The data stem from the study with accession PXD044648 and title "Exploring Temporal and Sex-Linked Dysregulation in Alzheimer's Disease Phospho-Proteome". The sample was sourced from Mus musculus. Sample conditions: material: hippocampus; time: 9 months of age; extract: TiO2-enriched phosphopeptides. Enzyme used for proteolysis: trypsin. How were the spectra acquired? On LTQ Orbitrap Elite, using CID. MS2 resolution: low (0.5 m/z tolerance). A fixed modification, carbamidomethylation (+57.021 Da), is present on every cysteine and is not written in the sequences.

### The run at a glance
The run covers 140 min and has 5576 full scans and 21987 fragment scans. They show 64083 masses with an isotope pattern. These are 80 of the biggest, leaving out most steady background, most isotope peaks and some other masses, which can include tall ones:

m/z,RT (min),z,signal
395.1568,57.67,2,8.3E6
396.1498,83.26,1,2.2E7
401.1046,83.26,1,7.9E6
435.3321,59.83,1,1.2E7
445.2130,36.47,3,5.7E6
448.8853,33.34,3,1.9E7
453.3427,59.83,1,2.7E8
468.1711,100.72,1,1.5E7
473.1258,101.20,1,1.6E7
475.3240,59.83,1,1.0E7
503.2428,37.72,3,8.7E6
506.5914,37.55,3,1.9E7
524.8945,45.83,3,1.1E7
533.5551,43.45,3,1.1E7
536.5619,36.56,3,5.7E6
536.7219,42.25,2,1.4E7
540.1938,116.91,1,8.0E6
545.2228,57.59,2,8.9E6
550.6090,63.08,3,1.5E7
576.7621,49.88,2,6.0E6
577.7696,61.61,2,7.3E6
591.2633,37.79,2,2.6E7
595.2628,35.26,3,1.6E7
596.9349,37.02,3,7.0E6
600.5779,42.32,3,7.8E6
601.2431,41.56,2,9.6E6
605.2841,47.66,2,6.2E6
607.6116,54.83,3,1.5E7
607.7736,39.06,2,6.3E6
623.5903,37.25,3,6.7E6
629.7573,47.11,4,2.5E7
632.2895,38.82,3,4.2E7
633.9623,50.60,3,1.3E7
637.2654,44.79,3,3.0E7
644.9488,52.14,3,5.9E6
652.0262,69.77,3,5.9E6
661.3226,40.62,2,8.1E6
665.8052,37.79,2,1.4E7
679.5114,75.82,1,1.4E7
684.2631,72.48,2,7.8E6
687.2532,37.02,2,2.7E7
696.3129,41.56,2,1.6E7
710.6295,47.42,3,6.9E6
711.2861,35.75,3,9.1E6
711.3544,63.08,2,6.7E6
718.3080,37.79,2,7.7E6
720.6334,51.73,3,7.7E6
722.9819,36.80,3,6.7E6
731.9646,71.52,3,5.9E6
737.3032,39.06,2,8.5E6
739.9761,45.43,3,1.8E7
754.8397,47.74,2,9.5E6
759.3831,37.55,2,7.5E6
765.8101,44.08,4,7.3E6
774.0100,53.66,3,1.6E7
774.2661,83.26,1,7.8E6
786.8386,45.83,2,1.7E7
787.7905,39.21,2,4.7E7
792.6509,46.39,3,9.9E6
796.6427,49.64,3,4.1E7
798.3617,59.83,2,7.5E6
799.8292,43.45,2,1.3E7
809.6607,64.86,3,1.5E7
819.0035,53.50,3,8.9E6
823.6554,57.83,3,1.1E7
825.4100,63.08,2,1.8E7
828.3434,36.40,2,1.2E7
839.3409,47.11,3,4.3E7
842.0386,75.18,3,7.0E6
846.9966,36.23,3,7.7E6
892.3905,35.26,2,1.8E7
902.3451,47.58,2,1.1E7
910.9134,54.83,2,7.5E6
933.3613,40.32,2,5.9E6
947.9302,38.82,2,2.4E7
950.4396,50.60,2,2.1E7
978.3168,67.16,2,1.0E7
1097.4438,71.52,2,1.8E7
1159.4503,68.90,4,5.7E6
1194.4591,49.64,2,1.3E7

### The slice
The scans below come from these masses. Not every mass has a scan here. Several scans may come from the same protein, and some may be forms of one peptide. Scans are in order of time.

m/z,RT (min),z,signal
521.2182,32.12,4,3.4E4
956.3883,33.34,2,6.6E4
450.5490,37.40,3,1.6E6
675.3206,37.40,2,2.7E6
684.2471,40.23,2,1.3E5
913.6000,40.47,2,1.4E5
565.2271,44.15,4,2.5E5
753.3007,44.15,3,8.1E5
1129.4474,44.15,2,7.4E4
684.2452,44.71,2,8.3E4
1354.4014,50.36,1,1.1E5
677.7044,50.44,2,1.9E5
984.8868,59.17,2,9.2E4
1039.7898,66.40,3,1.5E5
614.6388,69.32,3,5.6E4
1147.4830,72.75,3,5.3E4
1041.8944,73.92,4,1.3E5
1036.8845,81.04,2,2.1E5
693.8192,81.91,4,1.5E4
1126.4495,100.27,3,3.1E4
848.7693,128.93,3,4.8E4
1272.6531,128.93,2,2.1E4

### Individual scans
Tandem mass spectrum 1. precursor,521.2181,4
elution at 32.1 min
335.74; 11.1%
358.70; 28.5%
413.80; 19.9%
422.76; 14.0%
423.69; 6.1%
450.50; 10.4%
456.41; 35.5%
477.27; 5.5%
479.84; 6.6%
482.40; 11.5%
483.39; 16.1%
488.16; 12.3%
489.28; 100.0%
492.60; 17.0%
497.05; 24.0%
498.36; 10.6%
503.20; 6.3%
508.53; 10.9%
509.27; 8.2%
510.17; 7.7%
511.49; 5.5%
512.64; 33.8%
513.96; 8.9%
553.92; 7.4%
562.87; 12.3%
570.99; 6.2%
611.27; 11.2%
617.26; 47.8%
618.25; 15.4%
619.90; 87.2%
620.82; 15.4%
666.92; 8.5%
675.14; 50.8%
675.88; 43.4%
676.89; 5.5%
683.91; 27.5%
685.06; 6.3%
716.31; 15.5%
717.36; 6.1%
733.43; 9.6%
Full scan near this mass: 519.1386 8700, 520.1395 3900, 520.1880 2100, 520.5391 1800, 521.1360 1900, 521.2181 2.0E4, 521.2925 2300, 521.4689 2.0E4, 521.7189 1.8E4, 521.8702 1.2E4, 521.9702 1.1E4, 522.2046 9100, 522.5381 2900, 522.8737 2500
Peak assignments:
* 498.36 = y8^2+
* 562.87 = y9^2+
* 619.90 = y10^2+
* 683.91 = y11^2+
* 456.41 = y11^3+
* 488.16 = b4
* 617.26 = b5
* 716.31 = b6
* 358.70 = b6^2+
* 422.76 = b7^2+
* 479.84 = b8^2+
* 513.96 = y9-H3PO4^2+
* 570.99 = y10-H3PO4^2+
* 733.43 = y12^2+ or b13-H3PO4^2+
* 497.05 = prec-H3PO4^4+
* 618.25 = b5 isotope
* 717.36 = b6 isotope
Plausible peptides:
  REDSEVQNES[Phospho]DGHTDRK, probability 50%
  REDSEVQNESDGHT[Phospho]DRK, probability 40%

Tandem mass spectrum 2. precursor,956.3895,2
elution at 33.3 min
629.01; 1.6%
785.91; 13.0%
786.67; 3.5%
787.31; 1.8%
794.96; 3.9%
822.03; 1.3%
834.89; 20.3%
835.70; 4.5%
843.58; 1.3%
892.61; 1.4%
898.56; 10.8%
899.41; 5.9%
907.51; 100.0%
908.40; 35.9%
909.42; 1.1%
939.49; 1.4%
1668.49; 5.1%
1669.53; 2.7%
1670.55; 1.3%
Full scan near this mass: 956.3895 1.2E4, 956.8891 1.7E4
Peak assignments:
* 1668.49 = b14
* 785.91 = b14-H3PO4^2+
* 907.51 = prec-H3PO4^2+
* 1669.53 = b14 isotope
Plausible peptides:
  GNS[Phospho]PSDESEERERDPK, probability 55%

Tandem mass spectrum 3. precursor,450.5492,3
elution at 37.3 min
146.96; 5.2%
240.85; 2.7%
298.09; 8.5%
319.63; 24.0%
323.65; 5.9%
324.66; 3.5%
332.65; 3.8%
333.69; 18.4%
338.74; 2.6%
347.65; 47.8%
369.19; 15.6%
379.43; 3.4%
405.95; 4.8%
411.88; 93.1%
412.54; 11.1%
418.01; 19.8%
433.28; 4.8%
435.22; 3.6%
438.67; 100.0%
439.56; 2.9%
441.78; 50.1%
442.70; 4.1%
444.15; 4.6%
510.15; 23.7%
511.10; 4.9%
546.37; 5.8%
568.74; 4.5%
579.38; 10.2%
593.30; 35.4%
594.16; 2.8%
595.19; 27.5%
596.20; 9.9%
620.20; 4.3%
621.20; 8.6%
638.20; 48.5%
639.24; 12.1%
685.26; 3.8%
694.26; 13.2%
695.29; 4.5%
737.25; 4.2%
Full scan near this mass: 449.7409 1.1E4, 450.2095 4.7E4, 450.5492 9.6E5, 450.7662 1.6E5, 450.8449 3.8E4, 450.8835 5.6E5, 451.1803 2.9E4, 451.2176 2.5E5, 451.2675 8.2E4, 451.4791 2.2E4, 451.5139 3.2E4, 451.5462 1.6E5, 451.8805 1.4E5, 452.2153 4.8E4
Peak assignments:
* 146.96 = y1
* 510.15 = y4
* 638.20 = y5
* 319.63 = y5^2+
* 737.25 = y6
* 546.37 = y9^2+
* 620.20 = y5-H2O
* 621.20 = y5-NH3
* 433.28 = y8-H3PO4^2+
* 595.19 = b5-H2O
* 298.09 = b5-H2O^2+
* 694.26 = b6-H2O
* 347.65 = b6-H2O^2+
* 411.88 = b7-H2O^2+
* 593.30 = b10-H2O^2+
* 369.19 = y6^2+ or b3-H2O
* 418.01 = prec-H3PO4^3+
* 511.10 = y4 isotope
* 596.20 = b5-H2O isotope
* 639.24 = y5 isotope
Plausible peptides:
  EEKPEVQS[Phospho]PVK, probability 99%

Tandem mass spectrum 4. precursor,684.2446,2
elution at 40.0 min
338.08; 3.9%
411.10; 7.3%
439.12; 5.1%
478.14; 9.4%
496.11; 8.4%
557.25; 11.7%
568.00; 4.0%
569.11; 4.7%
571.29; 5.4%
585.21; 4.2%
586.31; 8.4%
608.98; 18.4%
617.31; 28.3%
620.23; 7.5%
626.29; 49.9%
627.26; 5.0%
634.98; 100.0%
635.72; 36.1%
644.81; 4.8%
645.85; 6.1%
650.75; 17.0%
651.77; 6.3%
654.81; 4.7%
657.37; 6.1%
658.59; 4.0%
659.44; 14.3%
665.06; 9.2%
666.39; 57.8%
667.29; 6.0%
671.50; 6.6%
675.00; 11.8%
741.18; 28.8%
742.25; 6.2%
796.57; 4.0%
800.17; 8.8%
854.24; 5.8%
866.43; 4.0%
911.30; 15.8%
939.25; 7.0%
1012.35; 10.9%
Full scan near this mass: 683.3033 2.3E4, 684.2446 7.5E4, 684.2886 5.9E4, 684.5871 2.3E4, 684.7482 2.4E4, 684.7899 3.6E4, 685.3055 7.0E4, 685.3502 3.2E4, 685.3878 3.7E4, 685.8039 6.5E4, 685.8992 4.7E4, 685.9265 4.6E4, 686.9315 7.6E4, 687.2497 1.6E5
Peak assignments:
* 800.17 = y6
* 557.25 = y9^2+
* 439.12 = b4
* 568.00 = b5
* 911.30 = y7-H2O
* 411.10 = a4
* 634.98 = prec-H3PO4^2+
* 675.00 = prec-H2O^2+
Plausible peptides:
  SS[Phospho]PSES[Phospho]PLM[Oxidation]EK, probability 70%
  S[Phospho]SPSES[Phospho]PLM[Oxidation]EK, probability 15%

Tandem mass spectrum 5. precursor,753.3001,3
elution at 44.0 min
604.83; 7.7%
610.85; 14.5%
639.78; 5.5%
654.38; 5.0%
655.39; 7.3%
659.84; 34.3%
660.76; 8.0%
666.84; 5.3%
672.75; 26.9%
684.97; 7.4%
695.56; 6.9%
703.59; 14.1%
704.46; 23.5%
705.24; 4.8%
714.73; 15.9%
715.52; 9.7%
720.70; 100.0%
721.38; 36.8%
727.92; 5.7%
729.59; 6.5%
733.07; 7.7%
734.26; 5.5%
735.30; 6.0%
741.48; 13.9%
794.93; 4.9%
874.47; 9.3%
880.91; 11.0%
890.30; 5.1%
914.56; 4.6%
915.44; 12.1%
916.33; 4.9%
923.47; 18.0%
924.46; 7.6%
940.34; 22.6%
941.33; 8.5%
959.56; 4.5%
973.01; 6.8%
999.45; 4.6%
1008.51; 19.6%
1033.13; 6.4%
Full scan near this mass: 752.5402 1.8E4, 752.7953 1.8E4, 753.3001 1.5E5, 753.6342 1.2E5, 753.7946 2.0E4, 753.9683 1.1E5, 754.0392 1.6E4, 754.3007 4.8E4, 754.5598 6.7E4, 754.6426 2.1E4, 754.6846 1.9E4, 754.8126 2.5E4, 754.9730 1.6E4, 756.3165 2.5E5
Peak assignments:
* 890.30 = y8
* 659.84 = y11^2+
* 923.47 = y16^2+
* 973.01 = y17^2+
* 1008.51 = y18^2+
* 672.75 = y18^3+
* 940.34 = b9
* 604.83 = b11^2+
* 684.97 = b12^2+
* 794.93 = b14^2+
* 880.91 = b16^2+
* 735.30 = y7-H3PO4
* 874.47 = y16-H3PO4^2+
* 959.56 = y18-H3PO4^2+
* 704.46 = b13-H2O^2+
* 915.44 = b17-H3PO4^2+
* 610.85 = y11-H3PO4^2+ or b17-H3PO4^3+
* 720.70 = prec-H3PO4^3+
* 941.33 = b9 isotope
Plausible peptides:
  LEAVSHTSDMHCGYGDS[Phospho]PSK, probability 85%
  LEAVSHTSDMHCGYGDSPS[Phospho]K, probability 15%

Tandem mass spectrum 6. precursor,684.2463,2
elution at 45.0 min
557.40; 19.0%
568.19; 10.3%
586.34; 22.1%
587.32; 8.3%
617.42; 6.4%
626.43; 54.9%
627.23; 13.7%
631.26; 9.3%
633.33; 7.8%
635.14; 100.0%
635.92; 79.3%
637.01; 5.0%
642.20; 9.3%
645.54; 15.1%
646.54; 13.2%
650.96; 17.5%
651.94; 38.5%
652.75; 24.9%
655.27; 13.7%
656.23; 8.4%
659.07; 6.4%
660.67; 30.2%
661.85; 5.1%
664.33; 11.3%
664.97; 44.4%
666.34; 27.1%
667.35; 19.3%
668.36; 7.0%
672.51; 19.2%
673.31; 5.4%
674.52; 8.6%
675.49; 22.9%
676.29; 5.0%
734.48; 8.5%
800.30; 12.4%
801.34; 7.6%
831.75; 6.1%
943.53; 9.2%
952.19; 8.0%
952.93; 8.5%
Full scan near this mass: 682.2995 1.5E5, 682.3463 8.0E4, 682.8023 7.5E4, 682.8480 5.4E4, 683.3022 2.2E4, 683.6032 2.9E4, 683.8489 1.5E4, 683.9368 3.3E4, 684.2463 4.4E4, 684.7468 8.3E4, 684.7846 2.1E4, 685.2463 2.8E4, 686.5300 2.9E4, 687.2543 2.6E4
Peak assignments:
* 633.33 = y5
* 800.30 = y6
* 557.40 = y9^2+
* 568.19 = b5
* 635.14 = prec-H3PO4^2+
* 675.49 = prec-H2O^2+
* 801.34 = y6 isotope
Plausible peptides:
  SS[Phospho]PSES[Phospho]PLM[Oxidation]EK, probability 65%
  S[Phospho]SPSES[Phospho]PLM[Oxidation]EK, probability 20%

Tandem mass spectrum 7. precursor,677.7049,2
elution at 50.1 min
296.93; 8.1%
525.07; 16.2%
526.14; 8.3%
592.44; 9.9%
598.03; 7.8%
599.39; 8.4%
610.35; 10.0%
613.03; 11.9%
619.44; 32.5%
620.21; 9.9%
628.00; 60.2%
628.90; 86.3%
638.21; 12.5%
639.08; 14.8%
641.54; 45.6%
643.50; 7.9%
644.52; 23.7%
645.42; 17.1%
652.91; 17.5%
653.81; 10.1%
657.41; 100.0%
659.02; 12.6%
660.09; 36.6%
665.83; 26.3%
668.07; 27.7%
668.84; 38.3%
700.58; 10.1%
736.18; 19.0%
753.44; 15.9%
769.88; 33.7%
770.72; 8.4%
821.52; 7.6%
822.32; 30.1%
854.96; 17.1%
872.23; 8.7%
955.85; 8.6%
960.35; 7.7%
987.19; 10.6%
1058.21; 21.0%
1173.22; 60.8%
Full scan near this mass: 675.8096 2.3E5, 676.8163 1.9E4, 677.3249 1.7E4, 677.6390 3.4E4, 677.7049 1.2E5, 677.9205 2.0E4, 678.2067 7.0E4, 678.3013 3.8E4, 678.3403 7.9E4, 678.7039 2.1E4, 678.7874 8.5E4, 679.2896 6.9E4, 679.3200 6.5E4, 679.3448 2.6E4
Peak assignments:
* 296.93 = y2
* 598.03 = y5
* 628.00 = b5
* 872.23 = b7
* 987.19 = b8
* 1058.21 = b9
* 1173.22 = b10
* 659.02 = b6-H3PO4
* 960.35 = b9-H3PO4
* 628.90 = prec-H3PO4^2+
* 668.84 = prec-H2O^2+
Plausible peptides:
  VMDS[Phospho]DEDDADY, probability 99%

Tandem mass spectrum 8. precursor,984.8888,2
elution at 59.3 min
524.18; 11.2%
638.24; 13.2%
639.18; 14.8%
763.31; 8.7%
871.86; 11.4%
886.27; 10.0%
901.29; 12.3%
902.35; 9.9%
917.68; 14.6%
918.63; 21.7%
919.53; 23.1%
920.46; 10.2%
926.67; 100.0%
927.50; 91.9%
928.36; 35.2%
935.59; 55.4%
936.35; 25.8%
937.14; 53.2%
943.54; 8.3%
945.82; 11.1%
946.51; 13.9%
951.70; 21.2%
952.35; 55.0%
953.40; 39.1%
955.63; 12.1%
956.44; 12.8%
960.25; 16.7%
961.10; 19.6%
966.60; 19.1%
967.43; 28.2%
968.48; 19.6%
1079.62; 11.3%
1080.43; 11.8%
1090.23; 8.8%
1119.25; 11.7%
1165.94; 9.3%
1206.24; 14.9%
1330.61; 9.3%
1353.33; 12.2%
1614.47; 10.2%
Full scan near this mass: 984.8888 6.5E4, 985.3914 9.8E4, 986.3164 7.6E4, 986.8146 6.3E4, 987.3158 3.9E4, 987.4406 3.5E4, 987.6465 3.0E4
Peak assignments:
* 524.18 = y4
* 639.18 = y5
* 952.35 = y8
* 1119.25 = y9
* 1206.24 = y10
* 1353.33 = y11
* 1614.47 = y13
* 871.86 = y14^2+
* 763.31 = b6
* 1330.61 = b11
* 919.53 = b8-H3PO4 or y15-H2O^2+
* 935.59 = prec-H3PO4^2+
* 953.40 = y8 isotope
Plausible peptides:
  LLQTCFSS[Phospho]PTDDSM[Oxidation]DR, probability 90%
  LLQTCFS[Phospho]SPTDDSM[Oxidation]DR, probability 5%

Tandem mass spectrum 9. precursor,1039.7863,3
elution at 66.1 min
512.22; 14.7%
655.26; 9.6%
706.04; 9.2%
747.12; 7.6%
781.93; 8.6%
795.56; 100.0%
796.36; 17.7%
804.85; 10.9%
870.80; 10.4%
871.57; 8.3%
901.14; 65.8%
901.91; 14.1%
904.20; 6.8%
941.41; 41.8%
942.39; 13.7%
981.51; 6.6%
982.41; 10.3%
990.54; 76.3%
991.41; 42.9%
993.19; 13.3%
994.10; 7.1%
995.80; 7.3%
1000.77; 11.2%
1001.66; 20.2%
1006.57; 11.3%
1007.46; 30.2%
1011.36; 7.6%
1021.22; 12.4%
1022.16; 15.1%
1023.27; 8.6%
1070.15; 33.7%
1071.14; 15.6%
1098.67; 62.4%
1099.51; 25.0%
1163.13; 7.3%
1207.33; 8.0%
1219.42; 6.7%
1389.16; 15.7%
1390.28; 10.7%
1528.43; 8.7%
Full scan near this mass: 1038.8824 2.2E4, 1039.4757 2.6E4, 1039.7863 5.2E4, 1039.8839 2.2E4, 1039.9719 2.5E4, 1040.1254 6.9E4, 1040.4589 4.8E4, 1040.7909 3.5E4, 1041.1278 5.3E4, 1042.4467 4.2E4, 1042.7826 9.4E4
Peak assignments:
* 655.26 = y6
* 512.22 = y9^2+
* 747.12 = y13^2+
* 795.56 = y14^2+
* 901.14 = y16^2+
* 993.19 = y18^2+
* 1070.15 = y20^2+
* 1098.67 = y21^2+
* 1163.13 = y22^2+
* 870.80 = y25^3+
* 706.04 = b6
* 1528.43 = b15
* 1006.57 = y9-NH3
* 904.20 = b8-H2O
* 1219.42 = b13-H3PO4
* 1007.46 = prec-H3PO4^3+
Plausible peptides:
  [Gln->pyro-Glu]-QNS[Phospho]DPTSEGPGPSPNPPSWVRPDNEAPPK, probability 50%
  [Gln->pyro-Glu]-QNSDPT[Phospho]SEGPGPSPNPPSWVRPDNEAPPK, probability 20%
  [Gln->pyro-Glu]-QNSDPTS[Phospho]EGPGPSPNPPSWVRPDNEAPPK, probability 20%

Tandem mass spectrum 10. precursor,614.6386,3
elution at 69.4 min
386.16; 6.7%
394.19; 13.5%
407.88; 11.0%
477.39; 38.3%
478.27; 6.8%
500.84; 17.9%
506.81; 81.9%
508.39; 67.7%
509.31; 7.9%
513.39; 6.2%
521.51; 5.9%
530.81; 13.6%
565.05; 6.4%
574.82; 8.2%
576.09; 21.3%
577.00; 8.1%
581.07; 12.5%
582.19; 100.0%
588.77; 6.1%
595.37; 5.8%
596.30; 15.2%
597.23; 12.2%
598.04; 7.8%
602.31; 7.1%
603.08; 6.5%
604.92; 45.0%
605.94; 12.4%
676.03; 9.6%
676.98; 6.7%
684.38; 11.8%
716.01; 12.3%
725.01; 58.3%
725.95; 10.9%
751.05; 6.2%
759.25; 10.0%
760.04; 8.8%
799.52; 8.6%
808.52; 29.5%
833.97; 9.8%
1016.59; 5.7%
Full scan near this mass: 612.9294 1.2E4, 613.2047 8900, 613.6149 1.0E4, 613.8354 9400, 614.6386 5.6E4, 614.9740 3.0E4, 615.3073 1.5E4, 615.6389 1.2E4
Peak assignments:
* 684.38 = y6
* 725.01 = y13^2+
* 808.52 = y14^2+
* 394.19 = b3
* 716.01 = y13-H2O^2+
* 506.81 = y14-H3PO4^3+
* 530.81 = b10-H3PO4^2+
* 751.05 = b14-H3PO4^2+
* 799.52 = b15-H3PO4^2+ or y14-H2O^2+
* 582.19 = prec-H3PO4^3+
Plausible peptides:
  LLS[Phospho]PGTSKIT[Phospho]PTELPK, probability 75%
  LLS[Phospho]PGTS[Phospho]KITPTELPK, probability 10%

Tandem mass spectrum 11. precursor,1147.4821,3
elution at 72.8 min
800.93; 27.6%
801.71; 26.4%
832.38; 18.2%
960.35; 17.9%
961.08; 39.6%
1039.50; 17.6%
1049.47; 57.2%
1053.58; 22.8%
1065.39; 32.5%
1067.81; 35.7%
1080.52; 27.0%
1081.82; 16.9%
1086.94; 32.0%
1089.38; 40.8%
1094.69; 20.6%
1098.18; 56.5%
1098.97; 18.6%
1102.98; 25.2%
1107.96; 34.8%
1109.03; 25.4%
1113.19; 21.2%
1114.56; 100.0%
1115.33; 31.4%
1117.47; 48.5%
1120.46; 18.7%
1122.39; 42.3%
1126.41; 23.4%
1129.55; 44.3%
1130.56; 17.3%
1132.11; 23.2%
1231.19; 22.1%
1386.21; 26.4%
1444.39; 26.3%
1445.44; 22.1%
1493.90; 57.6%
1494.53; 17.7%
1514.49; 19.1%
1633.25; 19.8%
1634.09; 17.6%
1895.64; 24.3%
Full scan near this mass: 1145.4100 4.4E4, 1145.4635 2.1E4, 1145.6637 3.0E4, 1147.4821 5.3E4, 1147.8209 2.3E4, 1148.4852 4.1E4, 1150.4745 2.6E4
Peak assignments:
* 1065.39 = y9
* 1089.38 = y19^2+
* 1231.19 = y22^2+
* 1493.90 = y28^2+
* 1633.25 = b32^2+
* 1080.52 = y19-H2O^2+
* 1114.56 = prec-H3PO4^3+
Plausible peptides:
  LGGLLPAGGENGPEATDVS[Phospho]DEDEAAEM[Oxidation]EDEAVR selected as M+1, probability 30%
  LGGLLPAGGEN[Deamidated]GPEATDVS[Phospho]DEDEAAEM[Oxidation]EDEAVR, probability 20%
  LGGLLPAGGENGPEAT[Phospho]DVSDEDEAAEM[Oxidation]EDEAVR selected as M+1, probability 10%

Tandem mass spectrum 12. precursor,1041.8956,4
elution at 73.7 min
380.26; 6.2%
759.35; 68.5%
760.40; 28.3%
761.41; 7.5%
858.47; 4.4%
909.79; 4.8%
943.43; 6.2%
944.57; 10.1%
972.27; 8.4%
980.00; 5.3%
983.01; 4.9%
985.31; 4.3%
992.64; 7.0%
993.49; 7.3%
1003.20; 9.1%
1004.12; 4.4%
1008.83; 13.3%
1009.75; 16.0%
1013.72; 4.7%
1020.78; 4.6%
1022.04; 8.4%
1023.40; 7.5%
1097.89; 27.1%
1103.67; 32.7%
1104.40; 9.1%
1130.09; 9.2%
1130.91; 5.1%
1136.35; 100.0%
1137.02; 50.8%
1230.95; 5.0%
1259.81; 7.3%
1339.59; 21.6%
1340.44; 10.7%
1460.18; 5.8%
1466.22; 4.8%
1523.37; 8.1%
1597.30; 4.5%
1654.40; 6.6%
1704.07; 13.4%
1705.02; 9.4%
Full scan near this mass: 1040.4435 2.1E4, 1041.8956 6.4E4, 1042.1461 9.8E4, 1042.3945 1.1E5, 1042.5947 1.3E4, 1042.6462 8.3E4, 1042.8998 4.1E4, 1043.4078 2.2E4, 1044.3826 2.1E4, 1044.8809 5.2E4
Peak assignments: none
Plausible peptides: unidentified

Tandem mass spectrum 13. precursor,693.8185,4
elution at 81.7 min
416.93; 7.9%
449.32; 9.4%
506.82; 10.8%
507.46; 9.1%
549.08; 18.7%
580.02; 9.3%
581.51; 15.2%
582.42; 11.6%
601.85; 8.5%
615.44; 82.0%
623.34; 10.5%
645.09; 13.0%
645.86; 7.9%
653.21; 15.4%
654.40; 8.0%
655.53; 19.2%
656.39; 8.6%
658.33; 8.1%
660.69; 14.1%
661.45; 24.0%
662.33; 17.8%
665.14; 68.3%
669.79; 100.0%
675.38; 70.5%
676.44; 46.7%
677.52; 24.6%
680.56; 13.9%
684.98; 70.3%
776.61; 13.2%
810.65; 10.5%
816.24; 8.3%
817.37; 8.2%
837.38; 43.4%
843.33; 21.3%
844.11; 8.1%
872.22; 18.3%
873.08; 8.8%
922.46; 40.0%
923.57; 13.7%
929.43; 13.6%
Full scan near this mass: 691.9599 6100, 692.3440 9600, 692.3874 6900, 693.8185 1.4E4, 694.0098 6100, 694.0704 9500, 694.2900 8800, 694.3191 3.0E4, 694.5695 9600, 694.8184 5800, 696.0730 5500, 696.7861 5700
Peak assignments:
* 872.22 = y15^2+
* 922.46 = y16^2+
* 615.44 = y16^3+
* 653.21 = y17^3+
* 816.24 = b7
* 929.43 = b8
* 843.33 = y14^2+ or y22^3+
* 669.79 = prec-H3PO4^4+
Plausible peptides:
  NMTVEQLLTGS[Phospho]PTS[Phospho]PTVEPEKPTR, probability 55%
  NMTVEQLLTGS[Phospho]PTSPTVEPEKPT[Phospho]R, probability 10%
  NMTVEQLLTGS[Phospho]PTSPT[Phospho]VEPEKPTR, probability 10%

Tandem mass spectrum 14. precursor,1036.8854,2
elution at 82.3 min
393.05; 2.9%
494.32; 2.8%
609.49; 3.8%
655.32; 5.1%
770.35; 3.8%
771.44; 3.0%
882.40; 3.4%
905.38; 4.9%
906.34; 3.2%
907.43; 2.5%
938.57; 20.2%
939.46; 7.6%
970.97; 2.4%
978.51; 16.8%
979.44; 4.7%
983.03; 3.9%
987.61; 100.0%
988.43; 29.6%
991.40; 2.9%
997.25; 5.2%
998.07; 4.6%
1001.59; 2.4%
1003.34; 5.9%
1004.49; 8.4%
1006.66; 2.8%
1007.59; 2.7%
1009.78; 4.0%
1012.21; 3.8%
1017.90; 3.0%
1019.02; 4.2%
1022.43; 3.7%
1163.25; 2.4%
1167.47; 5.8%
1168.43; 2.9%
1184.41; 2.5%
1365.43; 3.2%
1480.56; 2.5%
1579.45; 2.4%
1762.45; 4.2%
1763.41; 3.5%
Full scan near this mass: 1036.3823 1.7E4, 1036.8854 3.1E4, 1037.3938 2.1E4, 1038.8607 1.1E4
Peak assignments:
* 770.35 = y7
* 1365.43 = b11-H3PO4
* 1480.56 = b12-H3PO4
* 987.61 = prec-H3PO4^2+
Plausible peptides:
  QT[Phospho]GYGWICQECDSSSSK, probability 20%
  QTGYGWICQECDS[Phospho]SSSK, probability 20%
  QTGYGWICQECDSS[Phospho]SSK, probability 20%
  QTGYGWICQECDSSSS[Phospho]K, probability 15%

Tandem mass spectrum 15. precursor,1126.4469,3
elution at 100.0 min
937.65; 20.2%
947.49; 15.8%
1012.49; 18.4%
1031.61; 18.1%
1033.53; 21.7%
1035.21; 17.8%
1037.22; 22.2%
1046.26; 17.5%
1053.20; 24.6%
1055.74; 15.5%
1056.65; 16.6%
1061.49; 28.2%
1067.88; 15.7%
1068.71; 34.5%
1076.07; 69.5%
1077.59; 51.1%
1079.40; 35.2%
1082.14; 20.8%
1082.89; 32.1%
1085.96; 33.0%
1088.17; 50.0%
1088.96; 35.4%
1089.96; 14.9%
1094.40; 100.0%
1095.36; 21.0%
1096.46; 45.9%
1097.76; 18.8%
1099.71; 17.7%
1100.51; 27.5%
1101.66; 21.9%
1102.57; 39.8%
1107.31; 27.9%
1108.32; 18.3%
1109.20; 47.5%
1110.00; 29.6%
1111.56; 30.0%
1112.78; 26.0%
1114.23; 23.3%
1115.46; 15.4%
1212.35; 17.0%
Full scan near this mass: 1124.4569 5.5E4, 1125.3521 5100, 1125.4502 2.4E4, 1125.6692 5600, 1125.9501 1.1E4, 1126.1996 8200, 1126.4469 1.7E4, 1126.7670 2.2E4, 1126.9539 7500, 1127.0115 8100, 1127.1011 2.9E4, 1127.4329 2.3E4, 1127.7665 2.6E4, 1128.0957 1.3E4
Peak assignments:
* 1033.53 = y8
Plausible peptides:
  YEDEVFGDSEPELDEESEDEVEEEQEDR selected as M+1, probability 45%

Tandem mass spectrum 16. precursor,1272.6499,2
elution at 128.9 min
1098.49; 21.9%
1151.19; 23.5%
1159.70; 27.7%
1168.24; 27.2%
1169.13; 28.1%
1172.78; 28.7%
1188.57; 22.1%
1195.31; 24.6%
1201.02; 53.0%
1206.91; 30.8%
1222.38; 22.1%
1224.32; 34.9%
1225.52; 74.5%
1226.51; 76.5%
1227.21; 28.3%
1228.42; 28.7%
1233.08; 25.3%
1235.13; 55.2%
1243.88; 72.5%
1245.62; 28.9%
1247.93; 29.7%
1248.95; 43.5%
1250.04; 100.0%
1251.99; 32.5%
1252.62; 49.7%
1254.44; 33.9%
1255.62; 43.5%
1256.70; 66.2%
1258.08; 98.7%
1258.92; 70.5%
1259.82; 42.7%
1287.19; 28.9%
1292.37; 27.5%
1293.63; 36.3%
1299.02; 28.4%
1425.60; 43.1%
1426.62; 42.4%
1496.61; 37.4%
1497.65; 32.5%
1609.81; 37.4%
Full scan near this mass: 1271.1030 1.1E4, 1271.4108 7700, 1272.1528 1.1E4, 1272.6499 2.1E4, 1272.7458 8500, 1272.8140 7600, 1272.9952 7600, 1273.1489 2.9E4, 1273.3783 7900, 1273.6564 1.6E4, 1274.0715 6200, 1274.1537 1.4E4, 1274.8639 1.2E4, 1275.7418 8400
Peak assignments:
* 1225.52 = y10
* 1425.60 = y12
* 1496.61 = y13
* 1609.81 = y14
* 1188.57 = b12-H2O
* 1426.62 = y12 isotope
* 1497.65 = y13 isotope
Plausible peptides:
  FSSWIGGSILASLGTFQQMWISK, probability 90%

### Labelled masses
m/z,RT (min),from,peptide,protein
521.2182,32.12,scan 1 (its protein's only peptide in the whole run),REDSEVQNES[Phospho]DGHTDRK (site uncertain),Iws1 (rests on one peptide)
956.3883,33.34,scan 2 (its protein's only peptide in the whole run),GNS[Phospho]PSDESEERERDPK (uncertain),"Astn1, if the peptide is right (rests on one peptide)"
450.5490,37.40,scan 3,EEKPEVQS[Phospho]PVK,Ube2o
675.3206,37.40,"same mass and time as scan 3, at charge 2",EEKPEVQS[Phospho]PVK,Ube2o
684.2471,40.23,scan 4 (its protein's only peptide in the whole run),SS[Phospho]PSES[Phospho]PLM[Oxidation]EK (site uncertain),Slc20a1 (rests on one peptide)
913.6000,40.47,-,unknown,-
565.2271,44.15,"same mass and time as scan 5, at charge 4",LEAVSHTSDMHCGYGDS[Phospho]PSK (site uncertain),Cap1
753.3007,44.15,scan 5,LEAVSHTSDMHCGYGDS[Phospho]PSK (site uncertain),Cap1
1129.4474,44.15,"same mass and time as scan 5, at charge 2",LEAVSHTSDMHCGYGDS[Phospho]PSK (site uncertain),Cap1
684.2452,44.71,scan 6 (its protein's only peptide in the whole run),SS[Phospho]PSES[Phospho]PLM[Oxidation]EK (site uncertain),Slc20a1 (rests on one peptide)
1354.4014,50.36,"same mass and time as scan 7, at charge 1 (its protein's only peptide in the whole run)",VMDS[Phospho]DEDDADY,Pdcd5 (rests on one peptide)
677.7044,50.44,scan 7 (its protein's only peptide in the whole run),VMDS[Phospho]DEDDADY,Pdcd5 (rests on one peptide)
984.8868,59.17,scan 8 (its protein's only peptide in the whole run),LLQTCFSS[Phospho]PTDDSM[Oxidation]DR (site uncertain),Hspbp1 (rests on one peptide)
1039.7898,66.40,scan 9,[Gln->pyro-Glu]-QNS[Phospho]DPTSEGPGPSPNPPSWVRPDNEAPPK (site uncertain),Mink1
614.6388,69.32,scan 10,LLS[Phospho]PGTSKIT[Phospho]PTELPK (site uncertain),Itsn1
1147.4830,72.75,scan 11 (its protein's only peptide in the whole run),LGGLLPAGGENGPEATDVS[Phospho]DEDEAAEM[Oxidation]EDEAVR selected as M+1 (only a guess),"Plcd1, if the peptide is right (rests on one peptide)"
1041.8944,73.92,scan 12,unknown,-
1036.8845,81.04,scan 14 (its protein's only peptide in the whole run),QT[Phospho]GYGWICQECDSSSSK (only a guess),"Phf14, if the peptide is right (rests on one peptide)"
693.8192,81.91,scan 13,NMTVEQLLTGS[Phospho]PTS[Phospho]PTVEPEKPTR (uncertain),"Ube2o, if the peptide is right"
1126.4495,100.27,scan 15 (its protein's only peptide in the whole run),YEDEVFGDSEPELDEESEDEVEEEQEDR selected as M+1 (only a guess),"G3bp2, if the peptide is right (rests on one peptide)"
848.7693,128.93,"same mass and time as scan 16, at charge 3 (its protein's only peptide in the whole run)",FSSWIGGSILASLGTFQQMWISK,Actl6a (rests on one peptide)
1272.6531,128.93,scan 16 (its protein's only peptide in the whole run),FSSWIGGSILASLGTFQQMWISK,Actl6a (rests on one peptide)